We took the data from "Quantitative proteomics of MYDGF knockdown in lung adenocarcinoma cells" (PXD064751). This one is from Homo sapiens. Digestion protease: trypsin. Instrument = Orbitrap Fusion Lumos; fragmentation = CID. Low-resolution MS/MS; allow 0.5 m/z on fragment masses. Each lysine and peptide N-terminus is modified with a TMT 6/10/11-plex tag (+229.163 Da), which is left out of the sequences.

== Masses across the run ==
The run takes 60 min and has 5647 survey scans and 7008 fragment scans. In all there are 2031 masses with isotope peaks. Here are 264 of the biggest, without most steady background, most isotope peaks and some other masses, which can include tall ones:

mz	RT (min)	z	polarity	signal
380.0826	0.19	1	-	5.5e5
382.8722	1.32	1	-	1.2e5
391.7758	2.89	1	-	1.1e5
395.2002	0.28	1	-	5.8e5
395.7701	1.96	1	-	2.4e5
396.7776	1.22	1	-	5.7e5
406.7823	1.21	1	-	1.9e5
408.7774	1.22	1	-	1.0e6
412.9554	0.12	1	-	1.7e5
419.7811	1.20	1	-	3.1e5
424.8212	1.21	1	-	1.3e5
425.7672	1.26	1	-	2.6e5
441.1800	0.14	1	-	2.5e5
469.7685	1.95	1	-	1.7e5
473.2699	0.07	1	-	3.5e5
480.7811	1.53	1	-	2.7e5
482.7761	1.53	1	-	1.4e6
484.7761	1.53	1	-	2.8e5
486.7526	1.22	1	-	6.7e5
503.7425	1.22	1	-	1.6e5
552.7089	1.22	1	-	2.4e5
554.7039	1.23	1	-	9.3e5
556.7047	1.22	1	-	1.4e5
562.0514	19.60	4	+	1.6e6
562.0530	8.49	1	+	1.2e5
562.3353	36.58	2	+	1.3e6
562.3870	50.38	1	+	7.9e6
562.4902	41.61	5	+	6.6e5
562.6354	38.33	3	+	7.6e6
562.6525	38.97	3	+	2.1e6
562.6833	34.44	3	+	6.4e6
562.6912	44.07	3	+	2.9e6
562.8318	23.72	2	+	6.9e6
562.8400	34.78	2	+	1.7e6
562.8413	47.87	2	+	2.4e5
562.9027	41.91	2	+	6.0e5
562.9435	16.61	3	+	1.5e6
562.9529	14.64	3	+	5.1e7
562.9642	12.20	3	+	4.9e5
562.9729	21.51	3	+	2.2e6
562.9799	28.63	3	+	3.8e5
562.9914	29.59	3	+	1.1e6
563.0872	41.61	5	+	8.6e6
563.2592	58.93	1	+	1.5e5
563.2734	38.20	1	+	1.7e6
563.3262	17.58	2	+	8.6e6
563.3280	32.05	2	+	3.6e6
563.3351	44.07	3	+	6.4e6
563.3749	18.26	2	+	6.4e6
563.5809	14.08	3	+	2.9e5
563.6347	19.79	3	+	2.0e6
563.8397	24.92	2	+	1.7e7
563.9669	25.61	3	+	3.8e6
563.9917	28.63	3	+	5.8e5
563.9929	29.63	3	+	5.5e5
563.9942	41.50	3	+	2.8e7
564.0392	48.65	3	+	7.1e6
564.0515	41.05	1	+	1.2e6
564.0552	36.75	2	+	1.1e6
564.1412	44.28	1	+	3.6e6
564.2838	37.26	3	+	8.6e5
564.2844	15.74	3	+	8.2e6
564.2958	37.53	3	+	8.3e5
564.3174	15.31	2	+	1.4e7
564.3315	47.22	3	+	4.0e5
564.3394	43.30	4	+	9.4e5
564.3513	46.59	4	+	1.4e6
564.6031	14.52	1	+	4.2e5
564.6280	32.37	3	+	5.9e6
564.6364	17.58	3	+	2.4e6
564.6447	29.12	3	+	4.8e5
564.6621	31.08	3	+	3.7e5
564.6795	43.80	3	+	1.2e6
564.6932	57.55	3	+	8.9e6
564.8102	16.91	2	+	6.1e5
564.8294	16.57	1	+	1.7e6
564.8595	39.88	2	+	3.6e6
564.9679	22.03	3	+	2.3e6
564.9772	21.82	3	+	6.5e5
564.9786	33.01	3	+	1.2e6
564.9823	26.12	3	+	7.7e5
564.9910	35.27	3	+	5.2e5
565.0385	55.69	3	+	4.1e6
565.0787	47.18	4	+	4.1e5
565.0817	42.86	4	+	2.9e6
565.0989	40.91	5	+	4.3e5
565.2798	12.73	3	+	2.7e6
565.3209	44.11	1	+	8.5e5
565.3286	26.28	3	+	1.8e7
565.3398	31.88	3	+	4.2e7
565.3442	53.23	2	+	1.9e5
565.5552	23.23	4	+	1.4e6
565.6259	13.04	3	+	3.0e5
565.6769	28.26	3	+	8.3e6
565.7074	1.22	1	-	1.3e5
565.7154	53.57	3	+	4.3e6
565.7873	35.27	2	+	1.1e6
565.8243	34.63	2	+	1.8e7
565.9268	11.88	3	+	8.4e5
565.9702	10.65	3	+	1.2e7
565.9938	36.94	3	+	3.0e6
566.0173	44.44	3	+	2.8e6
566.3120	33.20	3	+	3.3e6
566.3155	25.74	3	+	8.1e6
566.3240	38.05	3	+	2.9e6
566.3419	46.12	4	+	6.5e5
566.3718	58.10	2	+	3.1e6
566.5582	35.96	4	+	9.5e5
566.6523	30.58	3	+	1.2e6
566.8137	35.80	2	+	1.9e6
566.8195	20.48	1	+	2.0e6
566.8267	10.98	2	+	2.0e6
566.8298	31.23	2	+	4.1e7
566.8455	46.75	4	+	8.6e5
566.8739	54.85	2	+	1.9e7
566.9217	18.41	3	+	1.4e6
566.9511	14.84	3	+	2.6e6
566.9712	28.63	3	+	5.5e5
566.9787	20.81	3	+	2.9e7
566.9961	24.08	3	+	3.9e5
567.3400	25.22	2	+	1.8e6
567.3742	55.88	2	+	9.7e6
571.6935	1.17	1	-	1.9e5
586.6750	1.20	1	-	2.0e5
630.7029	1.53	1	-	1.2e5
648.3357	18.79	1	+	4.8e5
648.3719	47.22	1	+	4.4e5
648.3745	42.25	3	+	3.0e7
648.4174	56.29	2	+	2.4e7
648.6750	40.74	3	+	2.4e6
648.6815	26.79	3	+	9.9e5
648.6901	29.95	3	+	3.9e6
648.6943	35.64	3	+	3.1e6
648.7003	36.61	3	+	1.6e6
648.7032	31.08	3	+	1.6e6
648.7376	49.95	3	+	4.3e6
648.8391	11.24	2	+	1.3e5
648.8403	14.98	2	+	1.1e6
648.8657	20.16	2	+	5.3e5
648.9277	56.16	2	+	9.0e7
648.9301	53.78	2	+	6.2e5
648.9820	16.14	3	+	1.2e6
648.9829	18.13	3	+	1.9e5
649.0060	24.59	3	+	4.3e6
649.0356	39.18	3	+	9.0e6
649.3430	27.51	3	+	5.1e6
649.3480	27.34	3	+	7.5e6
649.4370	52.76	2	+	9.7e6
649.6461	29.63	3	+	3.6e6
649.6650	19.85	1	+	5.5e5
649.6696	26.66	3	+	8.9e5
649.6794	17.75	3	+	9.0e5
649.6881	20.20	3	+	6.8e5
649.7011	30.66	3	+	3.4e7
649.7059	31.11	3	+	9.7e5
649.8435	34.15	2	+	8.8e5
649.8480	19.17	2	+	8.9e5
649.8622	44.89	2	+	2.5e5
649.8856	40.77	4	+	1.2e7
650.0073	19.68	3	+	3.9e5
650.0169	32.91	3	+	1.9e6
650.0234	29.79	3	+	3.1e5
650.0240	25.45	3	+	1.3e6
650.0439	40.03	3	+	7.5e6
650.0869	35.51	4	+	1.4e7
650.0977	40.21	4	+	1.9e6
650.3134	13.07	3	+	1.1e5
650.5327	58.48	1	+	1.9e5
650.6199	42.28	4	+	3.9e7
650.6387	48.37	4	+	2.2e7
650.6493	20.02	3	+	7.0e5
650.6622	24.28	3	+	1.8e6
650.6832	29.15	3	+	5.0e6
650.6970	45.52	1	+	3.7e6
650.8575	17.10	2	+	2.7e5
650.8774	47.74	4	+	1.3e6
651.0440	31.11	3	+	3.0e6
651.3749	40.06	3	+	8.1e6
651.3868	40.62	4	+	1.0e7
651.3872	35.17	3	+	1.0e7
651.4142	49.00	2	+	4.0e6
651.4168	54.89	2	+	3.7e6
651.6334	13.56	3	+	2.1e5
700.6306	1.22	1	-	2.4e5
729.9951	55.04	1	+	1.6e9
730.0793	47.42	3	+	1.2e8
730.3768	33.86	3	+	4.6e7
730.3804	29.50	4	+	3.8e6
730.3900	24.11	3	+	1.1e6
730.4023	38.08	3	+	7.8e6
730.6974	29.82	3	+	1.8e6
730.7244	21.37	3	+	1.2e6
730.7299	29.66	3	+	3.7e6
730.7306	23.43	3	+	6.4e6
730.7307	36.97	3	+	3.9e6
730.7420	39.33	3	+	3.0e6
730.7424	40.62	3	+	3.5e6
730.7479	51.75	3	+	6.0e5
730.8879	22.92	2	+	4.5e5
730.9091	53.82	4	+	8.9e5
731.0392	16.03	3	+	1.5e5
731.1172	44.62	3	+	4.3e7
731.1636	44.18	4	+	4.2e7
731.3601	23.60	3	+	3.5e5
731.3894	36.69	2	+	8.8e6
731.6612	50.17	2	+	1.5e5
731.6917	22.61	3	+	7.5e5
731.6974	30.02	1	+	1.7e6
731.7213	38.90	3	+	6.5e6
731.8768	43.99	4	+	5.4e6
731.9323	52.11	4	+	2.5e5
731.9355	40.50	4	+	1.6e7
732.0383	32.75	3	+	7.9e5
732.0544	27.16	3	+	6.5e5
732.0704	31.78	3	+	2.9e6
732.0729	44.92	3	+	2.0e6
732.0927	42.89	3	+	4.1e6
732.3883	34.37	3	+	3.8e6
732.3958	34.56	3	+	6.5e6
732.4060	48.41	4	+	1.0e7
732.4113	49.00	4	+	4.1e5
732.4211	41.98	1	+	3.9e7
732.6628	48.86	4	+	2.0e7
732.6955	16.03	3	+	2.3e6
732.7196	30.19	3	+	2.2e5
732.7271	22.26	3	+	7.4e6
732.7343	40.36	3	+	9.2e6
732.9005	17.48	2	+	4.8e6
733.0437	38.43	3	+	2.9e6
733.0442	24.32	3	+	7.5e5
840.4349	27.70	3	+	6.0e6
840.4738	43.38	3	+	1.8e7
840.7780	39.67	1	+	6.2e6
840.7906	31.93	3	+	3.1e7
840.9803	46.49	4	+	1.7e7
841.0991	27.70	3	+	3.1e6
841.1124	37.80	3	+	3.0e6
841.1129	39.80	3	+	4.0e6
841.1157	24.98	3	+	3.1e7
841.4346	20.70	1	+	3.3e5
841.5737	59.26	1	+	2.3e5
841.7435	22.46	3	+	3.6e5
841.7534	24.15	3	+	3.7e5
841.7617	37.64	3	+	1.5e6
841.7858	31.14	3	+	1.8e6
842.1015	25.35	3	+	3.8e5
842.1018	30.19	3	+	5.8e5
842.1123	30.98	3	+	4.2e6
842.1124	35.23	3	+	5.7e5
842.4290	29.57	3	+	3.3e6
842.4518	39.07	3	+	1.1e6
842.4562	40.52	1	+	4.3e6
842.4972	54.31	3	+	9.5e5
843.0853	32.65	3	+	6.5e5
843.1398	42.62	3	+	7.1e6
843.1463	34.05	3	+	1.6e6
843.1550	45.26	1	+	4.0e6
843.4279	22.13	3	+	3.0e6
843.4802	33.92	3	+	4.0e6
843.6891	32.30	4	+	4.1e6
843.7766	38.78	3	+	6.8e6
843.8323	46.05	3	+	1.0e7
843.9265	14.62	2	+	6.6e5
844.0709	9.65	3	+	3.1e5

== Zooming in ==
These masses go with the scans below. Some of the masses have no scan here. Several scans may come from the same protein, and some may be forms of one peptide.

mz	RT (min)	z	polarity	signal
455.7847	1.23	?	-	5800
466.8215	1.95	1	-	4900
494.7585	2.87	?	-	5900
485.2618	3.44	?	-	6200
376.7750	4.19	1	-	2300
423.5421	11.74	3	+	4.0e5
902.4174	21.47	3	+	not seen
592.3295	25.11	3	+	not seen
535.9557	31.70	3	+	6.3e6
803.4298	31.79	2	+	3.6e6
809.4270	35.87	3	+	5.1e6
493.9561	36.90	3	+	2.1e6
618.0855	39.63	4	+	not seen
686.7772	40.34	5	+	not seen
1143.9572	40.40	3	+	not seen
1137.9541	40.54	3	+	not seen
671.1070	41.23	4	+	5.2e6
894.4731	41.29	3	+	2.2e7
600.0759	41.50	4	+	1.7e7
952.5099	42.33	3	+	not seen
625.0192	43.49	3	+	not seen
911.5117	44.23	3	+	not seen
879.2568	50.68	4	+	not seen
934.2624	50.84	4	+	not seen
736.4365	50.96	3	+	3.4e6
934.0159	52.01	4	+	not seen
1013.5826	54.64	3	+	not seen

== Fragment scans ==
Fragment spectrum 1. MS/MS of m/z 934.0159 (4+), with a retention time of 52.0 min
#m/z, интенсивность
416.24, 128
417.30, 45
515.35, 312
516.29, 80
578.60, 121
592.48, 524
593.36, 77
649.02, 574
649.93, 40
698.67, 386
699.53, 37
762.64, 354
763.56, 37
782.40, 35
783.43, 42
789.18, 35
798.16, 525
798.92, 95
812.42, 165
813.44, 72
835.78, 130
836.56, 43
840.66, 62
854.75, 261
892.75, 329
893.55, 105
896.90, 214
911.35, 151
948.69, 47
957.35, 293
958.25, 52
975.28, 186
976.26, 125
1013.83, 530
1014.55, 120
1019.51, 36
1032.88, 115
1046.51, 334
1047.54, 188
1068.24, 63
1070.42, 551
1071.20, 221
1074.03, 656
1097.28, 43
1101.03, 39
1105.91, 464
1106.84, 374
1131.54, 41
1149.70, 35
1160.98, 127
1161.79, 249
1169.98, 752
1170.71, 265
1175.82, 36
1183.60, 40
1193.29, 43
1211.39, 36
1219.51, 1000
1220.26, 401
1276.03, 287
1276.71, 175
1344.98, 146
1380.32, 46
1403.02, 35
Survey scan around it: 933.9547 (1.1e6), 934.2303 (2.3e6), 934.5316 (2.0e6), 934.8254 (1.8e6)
Sequences that fit:
* LGDPAEYAHLVQAIIENPFLNGEVIRLDGAIR [99%]
Source protein: 3-hydroxyacyl-CoA dehydrogenase type-2 (HSD17B10, Q99714)
Annotation: y4 at 416.24; y4 isotope at 417.30; b3 at 515.35; b3 isotope at 516.29; b9++ at 592.48; b10++ at 649.02; b11++ at 698.67; b12++ at 762.64; y7-H2O at 782.40; y7-NH3 at 783.43; b13++ at 798.16; b6 at 812.42; b6 isotope at 813.44; y15++ at 835.78; b14++ at 854.75; y16++ at 892.75; y24+++ at 896.90; b15++ at 911.35; y17++ or b7-H2O at 957.35; b7 or b16++ at 975.28; y18++ at 1013.83; b17++ at 1032.88; b8 at 1046.51; b8 isotope at 1047.54; y19++ at 1070.42; y20++ at 1105.91; y21++ at 1169.98; b9 at 1183.60; b20++ at 1211.39; y22++ at 1219.51; y23++ at 1276.03

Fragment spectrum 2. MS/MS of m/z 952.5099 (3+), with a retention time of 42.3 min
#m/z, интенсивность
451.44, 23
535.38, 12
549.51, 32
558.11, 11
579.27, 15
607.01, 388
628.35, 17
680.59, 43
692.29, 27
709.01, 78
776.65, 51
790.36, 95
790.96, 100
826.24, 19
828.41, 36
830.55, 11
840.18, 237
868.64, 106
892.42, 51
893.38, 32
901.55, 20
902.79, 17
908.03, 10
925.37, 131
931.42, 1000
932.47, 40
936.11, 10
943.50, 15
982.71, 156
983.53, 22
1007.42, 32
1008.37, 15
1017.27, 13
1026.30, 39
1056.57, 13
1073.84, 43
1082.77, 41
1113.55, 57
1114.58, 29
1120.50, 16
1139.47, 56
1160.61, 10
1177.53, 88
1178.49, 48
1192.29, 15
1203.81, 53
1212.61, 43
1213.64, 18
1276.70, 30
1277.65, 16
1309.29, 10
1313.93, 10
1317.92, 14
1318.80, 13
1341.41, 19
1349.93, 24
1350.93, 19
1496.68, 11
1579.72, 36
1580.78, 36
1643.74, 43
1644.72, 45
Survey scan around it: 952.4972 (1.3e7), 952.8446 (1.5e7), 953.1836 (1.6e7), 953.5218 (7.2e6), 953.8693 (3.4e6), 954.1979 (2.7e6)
Sequences that fit:
* NEKAPVDFGYVGIDSILEQM[+15.9949]R [99%]
Source protein: Septin-9 (SEPTIN9, Q9UHD8)
Annotation: b4++ at 451.44; b6++ at 549.51; b7++ at 607.01; y5 at 692.29; b9++ at 709.01; b10++ at 790.36; b11++ at 840.18; b12++ at 868.64; y7 at 892.42; y7 isotope at 893.38; b13++ at 925.37; b14++ at 982.71; y8 at 1007.42; y8 isotope at 1008.37; b16++ at 1082.77; y10 at 1177.53; y10 isotope at 1178.49; b18++ at 1203.81; b7 at 1212.61; b7 isotope at 1213.64; y11 at 1276.70; y11 isotope at 1277.65; y13 at 1496.68; b10 at 1579.72; b10 isotope at 1580.78; y14 at 1643.74; y14 isotope at 1644.72

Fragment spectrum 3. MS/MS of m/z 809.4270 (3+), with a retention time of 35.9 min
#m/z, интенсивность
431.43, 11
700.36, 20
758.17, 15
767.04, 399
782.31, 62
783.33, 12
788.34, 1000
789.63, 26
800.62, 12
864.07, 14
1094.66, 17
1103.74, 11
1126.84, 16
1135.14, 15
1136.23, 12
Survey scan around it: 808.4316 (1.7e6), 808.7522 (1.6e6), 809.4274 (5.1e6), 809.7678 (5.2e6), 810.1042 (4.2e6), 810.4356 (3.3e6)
Sequences that fit:
* ELLDM[+15.9949]M[+15.9949]IAEEESLKER [60%]
Source protein: Protein regulator of cytokinesis 1 (PRC1, O43663), if the peptide is right
Annotation: b4 at 700.36; y11-NH3++ at 782.31

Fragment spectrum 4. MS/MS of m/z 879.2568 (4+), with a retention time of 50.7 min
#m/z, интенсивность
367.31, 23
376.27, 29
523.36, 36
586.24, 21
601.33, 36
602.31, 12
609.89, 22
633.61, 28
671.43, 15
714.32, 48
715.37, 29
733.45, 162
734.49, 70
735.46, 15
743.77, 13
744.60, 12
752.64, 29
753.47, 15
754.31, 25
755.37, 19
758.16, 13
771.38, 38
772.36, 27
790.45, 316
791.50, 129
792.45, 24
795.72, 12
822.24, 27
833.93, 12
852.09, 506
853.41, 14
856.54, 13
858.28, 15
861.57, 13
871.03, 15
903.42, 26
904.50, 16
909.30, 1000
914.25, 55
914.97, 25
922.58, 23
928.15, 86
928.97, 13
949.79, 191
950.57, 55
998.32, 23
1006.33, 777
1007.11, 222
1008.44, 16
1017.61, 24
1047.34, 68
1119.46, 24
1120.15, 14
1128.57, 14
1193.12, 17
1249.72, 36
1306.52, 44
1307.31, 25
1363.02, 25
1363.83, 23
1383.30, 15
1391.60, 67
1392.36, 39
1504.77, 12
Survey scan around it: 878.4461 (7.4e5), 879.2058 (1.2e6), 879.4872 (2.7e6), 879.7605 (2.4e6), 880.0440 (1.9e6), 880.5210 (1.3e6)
Sequences that fit:
* LAPSRQDIFQEQLAAIPEFLNIGPLFK [99%]
Source protein: Coatomer subunit gamma-2 (COPG2, Q9UBF2)
Annotation: y4++ at 367.31; y1 at 376.27; y2 at 523.36; y4 at 733.45; y4 isotope at 734.49; y11++ at 752.64; b5 at 754.31; y5 at 790.45; y5 isotope at 791.50; y6 at 903.42; y6 isotope at 904.50; b14++ at 914.25; b15++ at 949.79; b16++ at 1006.33; y7 at 1017.61; b21++ at 1306.52; b22++ at 1363.02

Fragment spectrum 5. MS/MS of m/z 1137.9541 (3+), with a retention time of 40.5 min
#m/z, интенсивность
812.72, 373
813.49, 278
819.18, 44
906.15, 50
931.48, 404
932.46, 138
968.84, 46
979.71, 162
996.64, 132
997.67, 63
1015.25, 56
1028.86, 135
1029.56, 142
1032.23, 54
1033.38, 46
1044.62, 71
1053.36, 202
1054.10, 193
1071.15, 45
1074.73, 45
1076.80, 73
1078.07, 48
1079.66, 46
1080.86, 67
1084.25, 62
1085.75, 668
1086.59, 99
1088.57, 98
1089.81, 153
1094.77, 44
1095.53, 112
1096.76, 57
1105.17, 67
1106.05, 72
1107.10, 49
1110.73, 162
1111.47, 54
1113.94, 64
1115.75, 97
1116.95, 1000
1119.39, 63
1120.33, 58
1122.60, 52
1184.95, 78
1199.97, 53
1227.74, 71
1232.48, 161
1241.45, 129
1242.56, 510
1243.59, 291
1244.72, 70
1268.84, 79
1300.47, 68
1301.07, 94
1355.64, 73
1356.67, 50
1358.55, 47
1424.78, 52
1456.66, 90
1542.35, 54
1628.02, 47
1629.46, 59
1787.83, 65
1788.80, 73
Sequences that fit:
* VATPVD[-18.0106]WKDGDSVM[+15.9949]VLPTIPEEEAK [30%]
* VATPVDWKD[-18.0106]GDSVM[+15.9949]VLPTIPEEEAK [20%]
* VATPVDWKDGD[-18.0106]SVM[+15.9949]VLPTIPEEEAK [20%]
* VAT[-18.0106]PVDWKDGDSVM[+15.9949]VLPTIPEEEAK [10%]
Too few site-determining ions to place the modification firmly.
Source protein: Peroxiredoxin-6 (PRDX6, P30041), if the peptide is right
Annotation (best match): b11++ at 812.72; y6 at 931.48; y6 isotope at 932.46; b14++ at 979.71; y24+++ or b15++ at 1028.86; y7 at 1044.62; b16++ at 1085.75; b19++ at 1241.45; y9 at 1242.56; y9 isotope at 1243.59; y10 at 1355.64; y10 isotope at 1356.67; y22++ at 1456.66; y24++ at 1542.35; y14 at 1787.83; y14 isotope at 1788.80

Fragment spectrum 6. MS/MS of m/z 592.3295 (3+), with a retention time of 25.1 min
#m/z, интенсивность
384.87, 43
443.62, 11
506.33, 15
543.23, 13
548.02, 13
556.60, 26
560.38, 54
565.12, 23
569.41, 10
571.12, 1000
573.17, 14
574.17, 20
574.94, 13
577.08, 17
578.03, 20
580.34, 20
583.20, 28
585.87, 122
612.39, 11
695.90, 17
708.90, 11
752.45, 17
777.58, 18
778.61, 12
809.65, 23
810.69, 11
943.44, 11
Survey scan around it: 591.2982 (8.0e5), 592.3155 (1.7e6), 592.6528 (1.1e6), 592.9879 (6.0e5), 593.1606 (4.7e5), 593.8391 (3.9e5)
Sequences that fit:
* EITTM[+15.9949]ADRINLPR [90%]
Source protein: Transcription initiation factor IIB (GTF2B, Q00403)
Annotation: y6++ at 384.87

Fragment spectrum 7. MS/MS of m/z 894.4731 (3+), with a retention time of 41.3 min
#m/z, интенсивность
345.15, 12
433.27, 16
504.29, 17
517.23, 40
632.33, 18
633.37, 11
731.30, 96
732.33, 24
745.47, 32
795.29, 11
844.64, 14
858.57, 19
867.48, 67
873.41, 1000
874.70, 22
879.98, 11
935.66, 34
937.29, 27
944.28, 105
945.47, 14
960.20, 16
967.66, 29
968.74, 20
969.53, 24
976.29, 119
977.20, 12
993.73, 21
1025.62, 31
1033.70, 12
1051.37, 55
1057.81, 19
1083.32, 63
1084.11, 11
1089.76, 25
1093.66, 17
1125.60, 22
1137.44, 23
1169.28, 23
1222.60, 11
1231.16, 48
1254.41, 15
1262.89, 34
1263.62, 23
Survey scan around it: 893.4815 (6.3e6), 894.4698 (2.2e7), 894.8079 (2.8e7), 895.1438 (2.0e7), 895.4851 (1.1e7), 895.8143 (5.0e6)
Sequences that fit:
* DGDVDQGFREQLM[+15.9949]TVLQAGK [99%]
Source protein: Myb-binding protein 1A (MYBBP1A, Q9BQG0)
Annotation: b3 at 517.23; b5 at 731.30; b5 isotope at 732.33; y5 at 745.47; y13-H2O++ at 874.70; y15++ at 976.29; b16++ at 1025.62; y17++ at 1083.32; b17++ at 1089.76; y19++ at 1169.28

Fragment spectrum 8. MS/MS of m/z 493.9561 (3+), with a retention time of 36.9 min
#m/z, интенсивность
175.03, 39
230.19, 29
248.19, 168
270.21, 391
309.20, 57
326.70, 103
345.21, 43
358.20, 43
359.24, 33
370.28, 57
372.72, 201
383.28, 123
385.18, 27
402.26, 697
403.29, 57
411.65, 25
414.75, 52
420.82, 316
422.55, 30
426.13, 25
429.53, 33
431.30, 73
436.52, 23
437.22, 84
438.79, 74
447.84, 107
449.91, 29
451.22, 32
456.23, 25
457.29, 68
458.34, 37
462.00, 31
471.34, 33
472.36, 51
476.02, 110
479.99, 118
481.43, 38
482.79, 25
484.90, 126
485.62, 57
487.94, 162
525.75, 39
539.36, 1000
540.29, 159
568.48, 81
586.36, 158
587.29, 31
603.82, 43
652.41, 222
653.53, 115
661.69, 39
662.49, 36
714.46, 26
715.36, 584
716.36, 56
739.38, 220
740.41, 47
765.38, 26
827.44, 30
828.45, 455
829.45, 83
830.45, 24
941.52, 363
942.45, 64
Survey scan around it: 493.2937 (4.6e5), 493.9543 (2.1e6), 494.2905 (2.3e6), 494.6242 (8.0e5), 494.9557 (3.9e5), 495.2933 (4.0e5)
Sequences that fit:
* N[+0.9840]LQEILHGAVR [70%]
* NLQ[+0.9840]EILHGAVR [30%]
Too few site-determining ions to place the modification firmly.
Source protein: Epidermal growth factor receptor (EGFR, P00533)
Annotation (best match): y1 at 175.03; y5++ at 270.21; y6++ at 326.70; y7++ at 383.28; y4 at 402.26; y4 isotope at 403.29; b5++ at 414.75; y8++ at 447.84; b6++ at 471.34; prec-H2O+++ at 487.94; y5 at 539.36; y5 isotope at 540.29; y10++ or b8++ at 568.48; b3 at 586.36; b3 isotope at 587.29; b9++ at 603.82; y6 at 652.41; b4 at 715.36; b4 isotope at 716.36; b5 at 828.45; b5 isotope at 829.45; b6 at 941.52; b6 isotope at 942.45

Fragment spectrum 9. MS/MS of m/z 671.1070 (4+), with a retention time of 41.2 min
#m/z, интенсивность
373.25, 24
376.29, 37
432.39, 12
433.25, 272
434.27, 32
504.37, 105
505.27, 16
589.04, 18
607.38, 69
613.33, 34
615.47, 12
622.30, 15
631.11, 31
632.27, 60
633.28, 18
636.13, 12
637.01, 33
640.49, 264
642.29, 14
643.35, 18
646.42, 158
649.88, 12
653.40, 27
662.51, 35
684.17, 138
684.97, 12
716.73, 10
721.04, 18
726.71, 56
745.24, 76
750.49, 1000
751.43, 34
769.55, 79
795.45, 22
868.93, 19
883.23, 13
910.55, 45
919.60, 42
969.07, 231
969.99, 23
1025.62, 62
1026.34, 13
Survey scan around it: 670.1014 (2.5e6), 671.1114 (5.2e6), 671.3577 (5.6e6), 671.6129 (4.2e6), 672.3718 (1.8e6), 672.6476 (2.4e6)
Sequences that fit:
* DGDVDQGFREQLM[+15.9949]TVLQAGK [90%]
Source protein: Myb-binding protein 1A (MYBBP1A, Q9BQG0)
Annotation: y5++ at 373.25; y1 at 376.29; y2 at 433.25; y2 isotope at 434.27; y3 at 504.37; y3 isotope at 505.27; y4 at 632.27; y4 isotope at 633.28; y5 at 745.24; b18+++ at 750.49; b12++ at 795.45; b14-H2O++ at 910.55; b14++ at 919.60; b15++ at 969.07; b16++ at 1025.62

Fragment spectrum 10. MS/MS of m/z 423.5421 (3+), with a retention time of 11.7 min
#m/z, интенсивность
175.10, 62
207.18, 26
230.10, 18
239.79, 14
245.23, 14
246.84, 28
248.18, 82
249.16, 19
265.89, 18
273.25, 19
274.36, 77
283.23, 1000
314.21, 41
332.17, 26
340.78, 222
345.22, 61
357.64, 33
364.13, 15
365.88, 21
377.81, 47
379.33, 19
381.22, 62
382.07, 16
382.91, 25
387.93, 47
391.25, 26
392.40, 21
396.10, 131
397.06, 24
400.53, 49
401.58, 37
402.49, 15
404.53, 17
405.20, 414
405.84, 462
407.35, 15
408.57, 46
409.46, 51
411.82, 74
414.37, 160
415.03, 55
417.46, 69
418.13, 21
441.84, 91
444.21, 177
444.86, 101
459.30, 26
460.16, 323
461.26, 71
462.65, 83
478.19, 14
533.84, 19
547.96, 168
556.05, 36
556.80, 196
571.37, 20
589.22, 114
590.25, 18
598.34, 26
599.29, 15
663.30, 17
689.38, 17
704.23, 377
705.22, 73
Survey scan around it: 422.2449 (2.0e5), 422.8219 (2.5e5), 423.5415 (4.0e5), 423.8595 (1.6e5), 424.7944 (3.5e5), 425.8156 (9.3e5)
Sequences that fit:
* DDEDSFRR [99%]
Source protein: 5'-3' exoribonuclease 2 (XRN2, Q9H0D6)
Annotation: y1 at 175.10; y4++ at 283.23; y5++ at 340.78; b1 at 345.22; b5++ at 396.10; y6++ at 405.20; b2 at 460.16; y7++ at 462.65; b7++ at 547.96; b3 at 589.22; b3 isotope at 590.25; b4 at 704.23; b4 isotope at 705.22

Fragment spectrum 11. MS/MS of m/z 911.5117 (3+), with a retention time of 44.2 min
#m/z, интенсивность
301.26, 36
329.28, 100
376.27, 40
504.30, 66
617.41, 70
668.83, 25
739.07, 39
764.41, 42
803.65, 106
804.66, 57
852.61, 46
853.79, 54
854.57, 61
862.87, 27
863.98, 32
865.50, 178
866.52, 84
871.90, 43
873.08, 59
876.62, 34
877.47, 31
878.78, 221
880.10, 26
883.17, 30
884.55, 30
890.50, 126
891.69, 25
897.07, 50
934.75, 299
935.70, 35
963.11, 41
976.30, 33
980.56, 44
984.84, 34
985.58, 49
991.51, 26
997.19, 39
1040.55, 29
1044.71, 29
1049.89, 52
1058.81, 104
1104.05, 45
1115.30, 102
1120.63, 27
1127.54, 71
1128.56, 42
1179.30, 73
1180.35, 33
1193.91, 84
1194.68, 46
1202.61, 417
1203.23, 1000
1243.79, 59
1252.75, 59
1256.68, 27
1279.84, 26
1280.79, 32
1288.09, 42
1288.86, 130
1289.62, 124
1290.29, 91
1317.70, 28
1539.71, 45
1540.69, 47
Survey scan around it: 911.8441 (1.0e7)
Sequences that fit:
* VPTVSRPYSFIEFDTFIQK [99%]
Source protein: Vesicle-trafficking protein SEC22b (SEC22B, O75396)
Annotation: a1 at 301.26; b1 at 329.28; y1 at 376.27; y2 at 504.30; y3 at 617.41; b11++ at 739.07; y4 at 764.41; b12++ at 803.65; y5 at 865.50; y5 isotope at 866.52; b14++ at 934.75; y6 at 980.56; b16++ at 1058.81; b17++ at 1115.30; y7 at 1127.54; y7 isotope at 1128.56; b18++ at 1179.30; y18++ at 1202.61; y8 at 1256.68

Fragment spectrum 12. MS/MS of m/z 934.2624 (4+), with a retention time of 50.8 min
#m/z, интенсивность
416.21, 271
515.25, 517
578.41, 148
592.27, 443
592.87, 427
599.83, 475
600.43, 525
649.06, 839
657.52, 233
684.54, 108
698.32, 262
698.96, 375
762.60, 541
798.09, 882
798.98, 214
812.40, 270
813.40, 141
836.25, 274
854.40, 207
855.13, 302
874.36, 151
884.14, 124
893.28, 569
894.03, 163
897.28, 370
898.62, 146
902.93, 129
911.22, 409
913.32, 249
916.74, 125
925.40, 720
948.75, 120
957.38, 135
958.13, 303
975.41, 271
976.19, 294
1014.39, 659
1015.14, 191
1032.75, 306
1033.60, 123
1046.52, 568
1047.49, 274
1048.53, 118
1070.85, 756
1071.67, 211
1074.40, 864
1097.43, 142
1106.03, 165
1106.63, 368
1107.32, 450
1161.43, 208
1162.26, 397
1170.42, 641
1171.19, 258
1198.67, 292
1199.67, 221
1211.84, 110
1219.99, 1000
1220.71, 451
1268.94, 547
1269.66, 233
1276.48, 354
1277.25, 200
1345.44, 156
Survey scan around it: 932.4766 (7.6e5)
Against scan 1, this peptide measures about 0.99 Da heavier. Shared peaks include that scan's b17++, y4, y15++, y19++, y20++, y21++, y22++ and y23++.
Sequences that fit:
* LGDPAEYAHLVQAIIENPFLN[+0.9840]GEVIRLDGAIR [95%]
Source protein: 3-hydroxyacyl-CoA dehydrogenase type-2 (HSD17B10, Q99714)
Annotation: y4 at 416.21; b3 at 515.25; b9++ at 592.27; b10++ at 649.06; y12++ at 657.52; b11++ at 698.32; b12++ at 762.60; b13++ at 798.09; b6 at 812.40; b6 isotope at 813.40; y15++ at 836.25; b14++ at 854.40; y16-H2O++ at 884.14; y16++ at 893.28; b15++ at 911.22; y8 at 913.32; y17++ or b7-H2O at 957.38; b7 or b16++ at 975.41; y18++ at 1014.39; b17++ at 1032.75; b8 at 1046.52; b8 isotope at 1047.49; y19++ at 1070.85; y20++ at 1106.03; b28+++ at 1107.32; y21++ at 1170.42; y11 at 1198.67; y11 isotope at 1199.67; y22++ at 1219.99; b21++ at 1268.94; y23++ at 1276.48

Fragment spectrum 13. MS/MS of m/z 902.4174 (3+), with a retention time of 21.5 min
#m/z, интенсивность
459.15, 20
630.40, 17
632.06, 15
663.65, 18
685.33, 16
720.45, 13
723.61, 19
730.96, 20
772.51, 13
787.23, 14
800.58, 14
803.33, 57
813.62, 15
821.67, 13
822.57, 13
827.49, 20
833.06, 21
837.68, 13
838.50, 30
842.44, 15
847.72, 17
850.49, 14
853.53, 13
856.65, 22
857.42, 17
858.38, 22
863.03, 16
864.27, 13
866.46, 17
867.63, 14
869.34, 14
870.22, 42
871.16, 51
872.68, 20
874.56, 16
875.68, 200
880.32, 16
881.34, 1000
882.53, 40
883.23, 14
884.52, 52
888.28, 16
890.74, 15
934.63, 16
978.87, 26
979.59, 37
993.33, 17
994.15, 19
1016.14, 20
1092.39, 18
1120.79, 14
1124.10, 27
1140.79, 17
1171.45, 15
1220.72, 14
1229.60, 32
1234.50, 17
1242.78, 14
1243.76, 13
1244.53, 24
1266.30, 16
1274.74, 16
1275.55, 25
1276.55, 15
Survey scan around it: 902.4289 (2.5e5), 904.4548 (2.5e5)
Sequences that fit:
* AWM[+15.9949]DRYEEANNNQYSEGVQR [90%]
Source protein: Inactive histone-lysine N-methyltransferase 2E (KMT2E, Q8IZD2)
Annotation: y7 at 838.50; y16++ at 978.87; b16++ at 1124.10

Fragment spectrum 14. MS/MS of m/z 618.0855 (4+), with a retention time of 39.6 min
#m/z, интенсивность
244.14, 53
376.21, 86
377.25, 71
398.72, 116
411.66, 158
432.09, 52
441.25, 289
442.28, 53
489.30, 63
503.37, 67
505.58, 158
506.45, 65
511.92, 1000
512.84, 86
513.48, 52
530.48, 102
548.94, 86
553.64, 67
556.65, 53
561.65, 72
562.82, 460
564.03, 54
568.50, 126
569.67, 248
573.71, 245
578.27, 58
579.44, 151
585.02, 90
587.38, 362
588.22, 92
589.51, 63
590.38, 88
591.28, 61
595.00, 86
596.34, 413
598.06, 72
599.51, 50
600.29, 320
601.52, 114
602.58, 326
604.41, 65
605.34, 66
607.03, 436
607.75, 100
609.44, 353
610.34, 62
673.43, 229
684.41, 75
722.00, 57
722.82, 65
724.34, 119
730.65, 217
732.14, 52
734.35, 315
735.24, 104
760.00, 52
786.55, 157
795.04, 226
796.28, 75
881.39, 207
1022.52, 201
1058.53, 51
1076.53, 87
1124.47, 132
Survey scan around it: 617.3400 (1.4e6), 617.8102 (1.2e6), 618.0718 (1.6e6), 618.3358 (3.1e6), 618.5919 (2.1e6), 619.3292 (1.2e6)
Sequences that fit:
* FEDLM[+15.9949]ENLPLPEYTKR [99%]
Source protein: Lysine-specific demethylase 3B (KDM3B, Q7LBC6)
Annotation: y4++ at 398.72; y8+++ at 411.66; b5++ at 441.25; y6++ at 511.92; y11+++ at 530.48; b7++ at 562.82; y7++ at 568.50; y12+++ at 579.44; y9++ at 673.43; b10++ at 724.34; y10++ at 730.65; b4 at 734.35; b4 isotope at 735.24; y11++ at 795.04; b5 at 881.39; y6 at 1022.52; b7 at 1124.47

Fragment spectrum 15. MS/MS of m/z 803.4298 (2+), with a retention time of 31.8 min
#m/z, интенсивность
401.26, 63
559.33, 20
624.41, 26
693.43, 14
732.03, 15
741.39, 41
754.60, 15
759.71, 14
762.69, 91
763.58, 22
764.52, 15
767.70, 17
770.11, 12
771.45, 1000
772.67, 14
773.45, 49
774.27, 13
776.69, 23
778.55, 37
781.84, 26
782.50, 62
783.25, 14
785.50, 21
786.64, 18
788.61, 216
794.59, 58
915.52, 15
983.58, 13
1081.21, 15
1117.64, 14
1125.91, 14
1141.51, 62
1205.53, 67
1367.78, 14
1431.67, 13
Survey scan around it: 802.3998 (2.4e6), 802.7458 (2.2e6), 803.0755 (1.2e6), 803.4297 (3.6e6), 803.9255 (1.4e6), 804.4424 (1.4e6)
Sequences that fit:
* EAEREVM[+15.9949]DLLR [90%]
Source protein: Laminin subunit gamma-1 (LAMC1, P11047)
Annotation: y3 at 401.26; b3 at 559.33; y10++ at 624.41; y6 at 762.69; y6 isotope at 763.58; prec-H2O++ at 794.59; b8 at 1205.53

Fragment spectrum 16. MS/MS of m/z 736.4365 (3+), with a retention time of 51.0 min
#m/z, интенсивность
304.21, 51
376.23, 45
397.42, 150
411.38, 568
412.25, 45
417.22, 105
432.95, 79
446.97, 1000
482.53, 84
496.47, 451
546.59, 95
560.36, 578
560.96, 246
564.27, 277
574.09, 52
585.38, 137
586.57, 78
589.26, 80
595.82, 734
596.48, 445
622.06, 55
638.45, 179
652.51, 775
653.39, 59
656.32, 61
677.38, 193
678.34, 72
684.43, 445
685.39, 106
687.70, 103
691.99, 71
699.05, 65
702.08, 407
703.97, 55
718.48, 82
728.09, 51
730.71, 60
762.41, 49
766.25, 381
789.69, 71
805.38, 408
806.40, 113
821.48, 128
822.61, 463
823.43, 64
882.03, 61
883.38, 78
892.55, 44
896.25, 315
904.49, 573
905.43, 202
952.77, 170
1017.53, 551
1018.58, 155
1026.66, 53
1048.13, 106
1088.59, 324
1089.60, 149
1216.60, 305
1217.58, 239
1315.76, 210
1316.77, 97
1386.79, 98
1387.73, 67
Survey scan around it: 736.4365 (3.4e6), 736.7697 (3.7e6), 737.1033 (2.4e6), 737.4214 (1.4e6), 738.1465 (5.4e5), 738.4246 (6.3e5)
Sequences that fit:
* IGGQVHAVQALVQLFLER [99%]
Source protein: Wings apart-like protein homolog (WAPL, Q7Z5K2)
Annotation: y2 at 304.21; b6++ at 411.38; y3 at 417.22; b7++ at 446.97; b8++ at 496.47; b9++ at 560.36; y4 at 564.27; b4 at 585.38; b10++ at 595.82; b11++ at 652.51; y5 at 677.38; y5 isotope at 678.34; b5 at 684.43; b5 isotope at 685.39; b12++ at 702.08; prec-H2O+++ at 730.71; y13++ at 762.41; b13++ at 766.25; y6 at 805.38; y6 isotope at 806.40; b6 at 821.48; b14++ at 822.61; b7 at 892.55; b15++ at 896.25; y7 at 904.49; y7 isotope at 905.43; b16++ at 952.77; y8 at 1017.53; y8 isotope at 1018.58; y9 at 1088.59; y9 isotope at 1089.60; y10 at 1216.60; y10 isotope at 1217.58; y11 at 1315.76; y11 isotope at 1316.77; y12 at 1386.79; y12 isotope at 1387.73

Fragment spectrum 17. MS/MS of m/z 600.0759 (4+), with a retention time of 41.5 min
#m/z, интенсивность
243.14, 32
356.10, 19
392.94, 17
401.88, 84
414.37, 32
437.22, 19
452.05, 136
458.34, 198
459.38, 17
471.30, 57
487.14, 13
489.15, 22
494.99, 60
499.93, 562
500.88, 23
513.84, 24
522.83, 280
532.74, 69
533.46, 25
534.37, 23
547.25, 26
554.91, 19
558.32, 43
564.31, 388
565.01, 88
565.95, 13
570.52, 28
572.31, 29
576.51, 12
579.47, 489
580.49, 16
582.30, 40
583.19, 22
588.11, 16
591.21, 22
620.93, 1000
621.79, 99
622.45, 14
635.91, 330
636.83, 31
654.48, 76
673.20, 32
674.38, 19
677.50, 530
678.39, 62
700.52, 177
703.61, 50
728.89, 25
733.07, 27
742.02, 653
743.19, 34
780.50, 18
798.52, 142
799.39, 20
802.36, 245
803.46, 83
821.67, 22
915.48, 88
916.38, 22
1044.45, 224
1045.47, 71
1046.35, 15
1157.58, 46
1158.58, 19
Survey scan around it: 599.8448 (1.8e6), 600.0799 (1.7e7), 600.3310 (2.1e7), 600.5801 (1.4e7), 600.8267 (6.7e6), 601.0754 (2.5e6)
Sequences that fit:
* TLNDELEIIEGM[+15.9949]KFDR [99%]
Source protein: 60 kDa heat shock protein, mitochondrial (HSPD1, P10809)
Annotation: b5++ at 401.88; y8+++ at 414.37; y9+++ at 452.05; b6++ at 458.34; y5++ at 471.30; y6++ at 499.93; b7++ at 522.83; y11+++ at 532.74; b3 at 558.32; y7++ at 564.31; b8++ at 579.47; y8++ at 620.93; b9++ at 635.91; b4 at 673.20; y9++ at 677.50; b10++ at 700.52; b11++ at 728.89; y10++ at 742.02; y11++ at 798.52; b5 or b12++ at 802.36; b6 at 915.48; b6 isotope at 916.38; b7 at 1044.45; b7 isotope at 1045.47; b8 at 1157.58; b8 isotope at 1158.58

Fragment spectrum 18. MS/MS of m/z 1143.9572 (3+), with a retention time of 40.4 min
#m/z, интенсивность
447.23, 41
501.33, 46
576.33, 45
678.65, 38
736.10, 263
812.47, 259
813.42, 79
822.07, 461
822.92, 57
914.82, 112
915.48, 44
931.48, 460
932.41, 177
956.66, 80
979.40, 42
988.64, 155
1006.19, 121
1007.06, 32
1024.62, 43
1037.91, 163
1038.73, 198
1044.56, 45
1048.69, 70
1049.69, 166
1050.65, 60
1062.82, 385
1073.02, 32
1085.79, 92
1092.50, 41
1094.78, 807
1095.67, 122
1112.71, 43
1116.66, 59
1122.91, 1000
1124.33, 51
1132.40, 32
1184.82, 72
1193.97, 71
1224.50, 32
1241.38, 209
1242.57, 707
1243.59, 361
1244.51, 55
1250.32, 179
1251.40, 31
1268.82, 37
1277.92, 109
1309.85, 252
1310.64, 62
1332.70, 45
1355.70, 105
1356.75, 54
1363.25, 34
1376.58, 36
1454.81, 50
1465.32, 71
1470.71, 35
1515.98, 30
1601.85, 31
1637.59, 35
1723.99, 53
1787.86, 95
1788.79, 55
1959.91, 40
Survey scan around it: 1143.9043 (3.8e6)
Sequences that fit:
* VATPVDWKDGDSVM[+15.9949]VLPTIPEEEAK [99%]
Source protein: Peroxiredoxin-6 (PRDX6, P30041)
Annotation: y2 at 447.23; b3 at 501.33; y3 at 576.33; b9++ at 736.10; b6 at 812.47; b6 isotope at 813.42; b11++ at 822.07; b13++ at 914.82; y6 at 931.48; y6 isotope at 932.41; b14-H2O++ at 979.40; b14++ at 988.64; y17++ or b15++ at 1037.91; y7 at 1044.56; b16-H2O++ at 1085.79; b16++ at 1094.78; y9-H2O at 1224.50; b19-H2O++ at 1241.38; y9 at 1242.57; y9 isotope at 1243.59; b19++ at 1250.32; y19++ at 1309.85; y10 or b8 at 1355.70; b21++ at 1363.25; y11 at 1454.81; y22++ at 1465.32; b9 at 1470.71; y23++ at 1515.98; y12 at 1601.85; y14 at 1787.86; y14 isotope at 1788.79; y16 at 1959.91

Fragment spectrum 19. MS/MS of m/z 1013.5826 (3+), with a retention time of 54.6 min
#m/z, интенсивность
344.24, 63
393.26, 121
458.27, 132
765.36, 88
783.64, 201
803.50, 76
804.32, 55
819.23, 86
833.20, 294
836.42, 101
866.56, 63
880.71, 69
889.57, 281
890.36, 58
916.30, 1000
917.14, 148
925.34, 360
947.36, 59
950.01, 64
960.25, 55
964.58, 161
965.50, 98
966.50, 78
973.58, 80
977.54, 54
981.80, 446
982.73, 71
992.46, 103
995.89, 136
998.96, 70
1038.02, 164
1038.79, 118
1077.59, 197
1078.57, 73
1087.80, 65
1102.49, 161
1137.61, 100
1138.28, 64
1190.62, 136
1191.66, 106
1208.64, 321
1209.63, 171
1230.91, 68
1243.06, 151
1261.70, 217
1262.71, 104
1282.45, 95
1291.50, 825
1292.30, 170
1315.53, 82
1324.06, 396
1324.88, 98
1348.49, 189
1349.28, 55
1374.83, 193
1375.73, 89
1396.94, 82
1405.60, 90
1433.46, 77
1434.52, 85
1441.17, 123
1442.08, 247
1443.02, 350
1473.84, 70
Sequences that fit:
* NNPPTIVQDKVLALIQAWADAFR [99%]
Source protein: TOM1-like protein 2 (TOM1L2, Q6ZVM7)
Annotation: b1 at 344.24; y3 at 393.26; b2 at 458.27; y6 at 765.36; b10++ at 783.64; b11++ at 833.20; y7 at 836.42; b6 at 866.56; b12-H2O++ at 880.71; b12++ at 889.57; y14++ at 916.30; b13++ at 925.34; y8-NH3 at 947.36; y8 at 964.58; y15++ at 973.58; b14++ at 981.80; b15++ or y16++ at 1038.02; y9 at 1077.59; y9 isotope at 1078.57; b16++ at 1102.49; b17++ at 1137.61; y10 at 1190.62; b9 at 1208.64; b9 isotope at 1209.63; b18++ at 1230.91; y20++ at 1243.06; y11 at 1261.70; y11 isotope at 1262.71; y21-H2O++ at 1282.45; y21++ at 1291.50; b20++ at 1324.06; y22++ at 1348.49; y12 at 1374.83; y12 isotope at 1375.73; y13 at 1473.84

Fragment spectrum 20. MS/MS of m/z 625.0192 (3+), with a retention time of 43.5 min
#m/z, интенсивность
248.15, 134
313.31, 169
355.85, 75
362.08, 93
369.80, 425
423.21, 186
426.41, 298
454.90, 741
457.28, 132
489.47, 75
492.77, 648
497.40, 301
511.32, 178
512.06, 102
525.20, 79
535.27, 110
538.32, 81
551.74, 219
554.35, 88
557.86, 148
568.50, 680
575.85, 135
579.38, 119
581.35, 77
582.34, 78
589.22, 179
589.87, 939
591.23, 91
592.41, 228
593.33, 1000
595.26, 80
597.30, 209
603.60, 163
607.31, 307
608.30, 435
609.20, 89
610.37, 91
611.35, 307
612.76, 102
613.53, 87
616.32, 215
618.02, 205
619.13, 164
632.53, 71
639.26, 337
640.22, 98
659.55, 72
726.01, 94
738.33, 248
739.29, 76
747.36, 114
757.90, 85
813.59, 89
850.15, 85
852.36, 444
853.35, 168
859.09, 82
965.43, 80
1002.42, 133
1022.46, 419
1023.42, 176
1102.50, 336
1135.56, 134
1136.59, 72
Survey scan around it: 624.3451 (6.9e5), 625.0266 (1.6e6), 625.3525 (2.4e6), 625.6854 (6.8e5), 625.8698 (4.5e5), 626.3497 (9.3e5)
Sequences that fit: not identified

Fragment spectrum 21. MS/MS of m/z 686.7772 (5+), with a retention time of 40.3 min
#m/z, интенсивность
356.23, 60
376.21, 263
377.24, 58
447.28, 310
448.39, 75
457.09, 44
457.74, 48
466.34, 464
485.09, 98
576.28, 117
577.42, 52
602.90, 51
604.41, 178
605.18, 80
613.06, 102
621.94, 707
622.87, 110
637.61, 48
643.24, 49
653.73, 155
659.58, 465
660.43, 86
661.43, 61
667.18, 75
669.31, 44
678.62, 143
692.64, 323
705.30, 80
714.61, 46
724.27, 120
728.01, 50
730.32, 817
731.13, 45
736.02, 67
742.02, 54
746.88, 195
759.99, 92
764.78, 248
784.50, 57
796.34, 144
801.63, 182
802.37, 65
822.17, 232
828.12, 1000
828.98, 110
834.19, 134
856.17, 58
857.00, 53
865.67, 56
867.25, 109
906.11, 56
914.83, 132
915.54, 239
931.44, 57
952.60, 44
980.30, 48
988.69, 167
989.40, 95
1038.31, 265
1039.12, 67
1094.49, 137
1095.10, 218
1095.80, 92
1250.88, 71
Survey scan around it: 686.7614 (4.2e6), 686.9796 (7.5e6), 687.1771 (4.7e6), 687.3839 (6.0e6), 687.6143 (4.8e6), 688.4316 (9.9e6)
Same neutral mass as scan 18, at another charge and at about the same time. Shared peaks include that scan's b9++, b11++, b13++, b14++, b16++, y2, y3 and y6.
Sequences that fit:
* VATPVDWKDGDSVM[+15.9949]VLPTIPEEEAK [99%]
Source protein: Peroxiredoxin-6 (PRDX6, P30041)
Annotation: y1 at 376.21; y1 isotope at 377.24; y2 at 447.28; y2 isotope at 448.39; y6++ at 466.34; y3 at 576.28; y3 isotope at 577.42; y9++ at 621.94; b8++ or y10++ at 678.62; y4 at 705.30; y11++ at 728.01; b9++ at 736.02; b10++ at 764.78; y12++ at 801.63; b11++ at 822.17; y5 at 834.19; b12++ at 865.67; b13++ at 914.83; y6 at 931.44; b14++ at 988.69; y17++ or b15++ at 1038.31; b16++ at 1094.49

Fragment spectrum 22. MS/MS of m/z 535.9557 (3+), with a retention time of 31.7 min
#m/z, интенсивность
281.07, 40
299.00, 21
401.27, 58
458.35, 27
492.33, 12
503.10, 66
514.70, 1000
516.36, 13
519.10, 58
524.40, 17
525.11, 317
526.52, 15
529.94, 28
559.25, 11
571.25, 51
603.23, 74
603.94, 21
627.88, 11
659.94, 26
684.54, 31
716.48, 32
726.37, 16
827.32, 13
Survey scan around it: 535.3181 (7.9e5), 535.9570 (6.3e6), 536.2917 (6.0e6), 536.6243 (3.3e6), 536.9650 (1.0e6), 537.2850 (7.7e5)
Sequences that fit:
* EAEREVM[+15.9949]DLLR [90%]
Source protein: Laminin subunit gamma-1 (LAMC1, P11047)
Annotation: y3 at 401.27; prec-H2O+++ at 529.94; b3 at 559.25; b8++ at 603.23; b9++ at 659.94; b10++ at 716.48

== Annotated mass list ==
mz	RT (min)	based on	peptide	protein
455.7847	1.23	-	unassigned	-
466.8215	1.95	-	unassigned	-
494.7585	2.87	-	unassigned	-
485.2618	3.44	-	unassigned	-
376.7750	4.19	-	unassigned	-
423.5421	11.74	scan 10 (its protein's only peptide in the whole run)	DDEDSFRR	XRN2 (rests on one peptide)
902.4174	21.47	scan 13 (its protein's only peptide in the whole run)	AWM[+15.9949]DRYEEANNNQYSEGVQR	KMT2E (rests on one peptide)
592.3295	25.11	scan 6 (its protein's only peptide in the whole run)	EITTM[+15.9949]ADRINLPR	GTF2B (rests on one peptide)
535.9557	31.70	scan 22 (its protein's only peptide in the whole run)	EAEREVM[+15.9949]DLLR	LAMC1 (rests on one peptide)
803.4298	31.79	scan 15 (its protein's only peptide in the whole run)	EAEREVM[+15.9949]DLLR	LAMC1 (rests on one peptide)
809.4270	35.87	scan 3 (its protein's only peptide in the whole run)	ELLDM[+15.9949]M[+15.9949]IAEEESLKER (uncertain)	PRC1, if the peptide is right (rests on one peptide)
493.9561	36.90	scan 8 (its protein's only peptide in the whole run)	N[+0.9840]LQEILHGAVR (site uncertain)	EGFR (rests on one peptide)
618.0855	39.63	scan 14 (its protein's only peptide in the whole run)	FEDLM[+15.9949]ENLPLPEYTKR	KDM3B (rests on one peptide)
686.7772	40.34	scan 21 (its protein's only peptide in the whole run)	VATPVDWKDGDSVM[+15.9949]VLPTIPEEEAK	PRDX6 (rests on one peptide)
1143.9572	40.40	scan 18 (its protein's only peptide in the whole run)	VATPVDWKDGDSVM[+15.9949]VLPTIPEEEAK	PRDX6 (rests on one peptide)
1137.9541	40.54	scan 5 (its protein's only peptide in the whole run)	VATPVD[-18.0106]WKDGDSVM[+15.9949]VLPTIPEEEAK (only a guess)	PRDX6, if the peptide is right (rests on one peptide)
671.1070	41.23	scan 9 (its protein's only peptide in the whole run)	DGDVDQGFREQLM[+15.9949]TVLQAGK	MYBBP1A (rests on one peptide)
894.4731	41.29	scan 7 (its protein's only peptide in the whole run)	DGDVDQGFREQLM[+15.9949]TVLQAGK	MYBBP1A (rests on one peptide)
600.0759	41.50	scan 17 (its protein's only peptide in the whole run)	TLNDELEIIEGM[+15.9949]KFDR	HSPD1 (rests on one peptide)
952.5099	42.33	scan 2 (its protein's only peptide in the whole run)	NEKAPVDFGYVGIDSILEQM[+15.9949]R	SEPTIN9 (rests on one peptide)
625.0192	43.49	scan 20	unassigned	-
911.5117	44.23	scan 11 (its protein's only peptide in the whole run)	VPTVSRPYSFIEFDTFIQK	SEC22B (rests on one peptide)
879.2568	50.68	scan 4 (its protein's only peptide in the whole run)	LAPSRQDIFQEQLAAIPEFLNIGPLFK	COPG2 (rests on one peptide)
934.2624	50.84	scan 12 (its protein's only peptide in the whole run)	LGDPAEYAHLVQAIIENPFLN[+0.9840]GEVIRLDGAIR	HSD17B10 (rests on one peptide)
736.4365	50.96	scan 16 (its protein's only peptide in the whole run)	IGGQVHAVQALVQLFLER	WAPL (rests on one peptide)
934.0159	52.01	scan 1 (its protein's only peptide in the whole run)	LGDPAEYAHLVQAIIENPFLNGEVIRLDGAIR	HSD17B10 (rests on one peptide)
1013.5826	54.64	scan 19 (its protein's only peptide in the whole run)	NNPPTIVQDKVLALIQAWADAFR	TOM1L2 (rests on one peptide)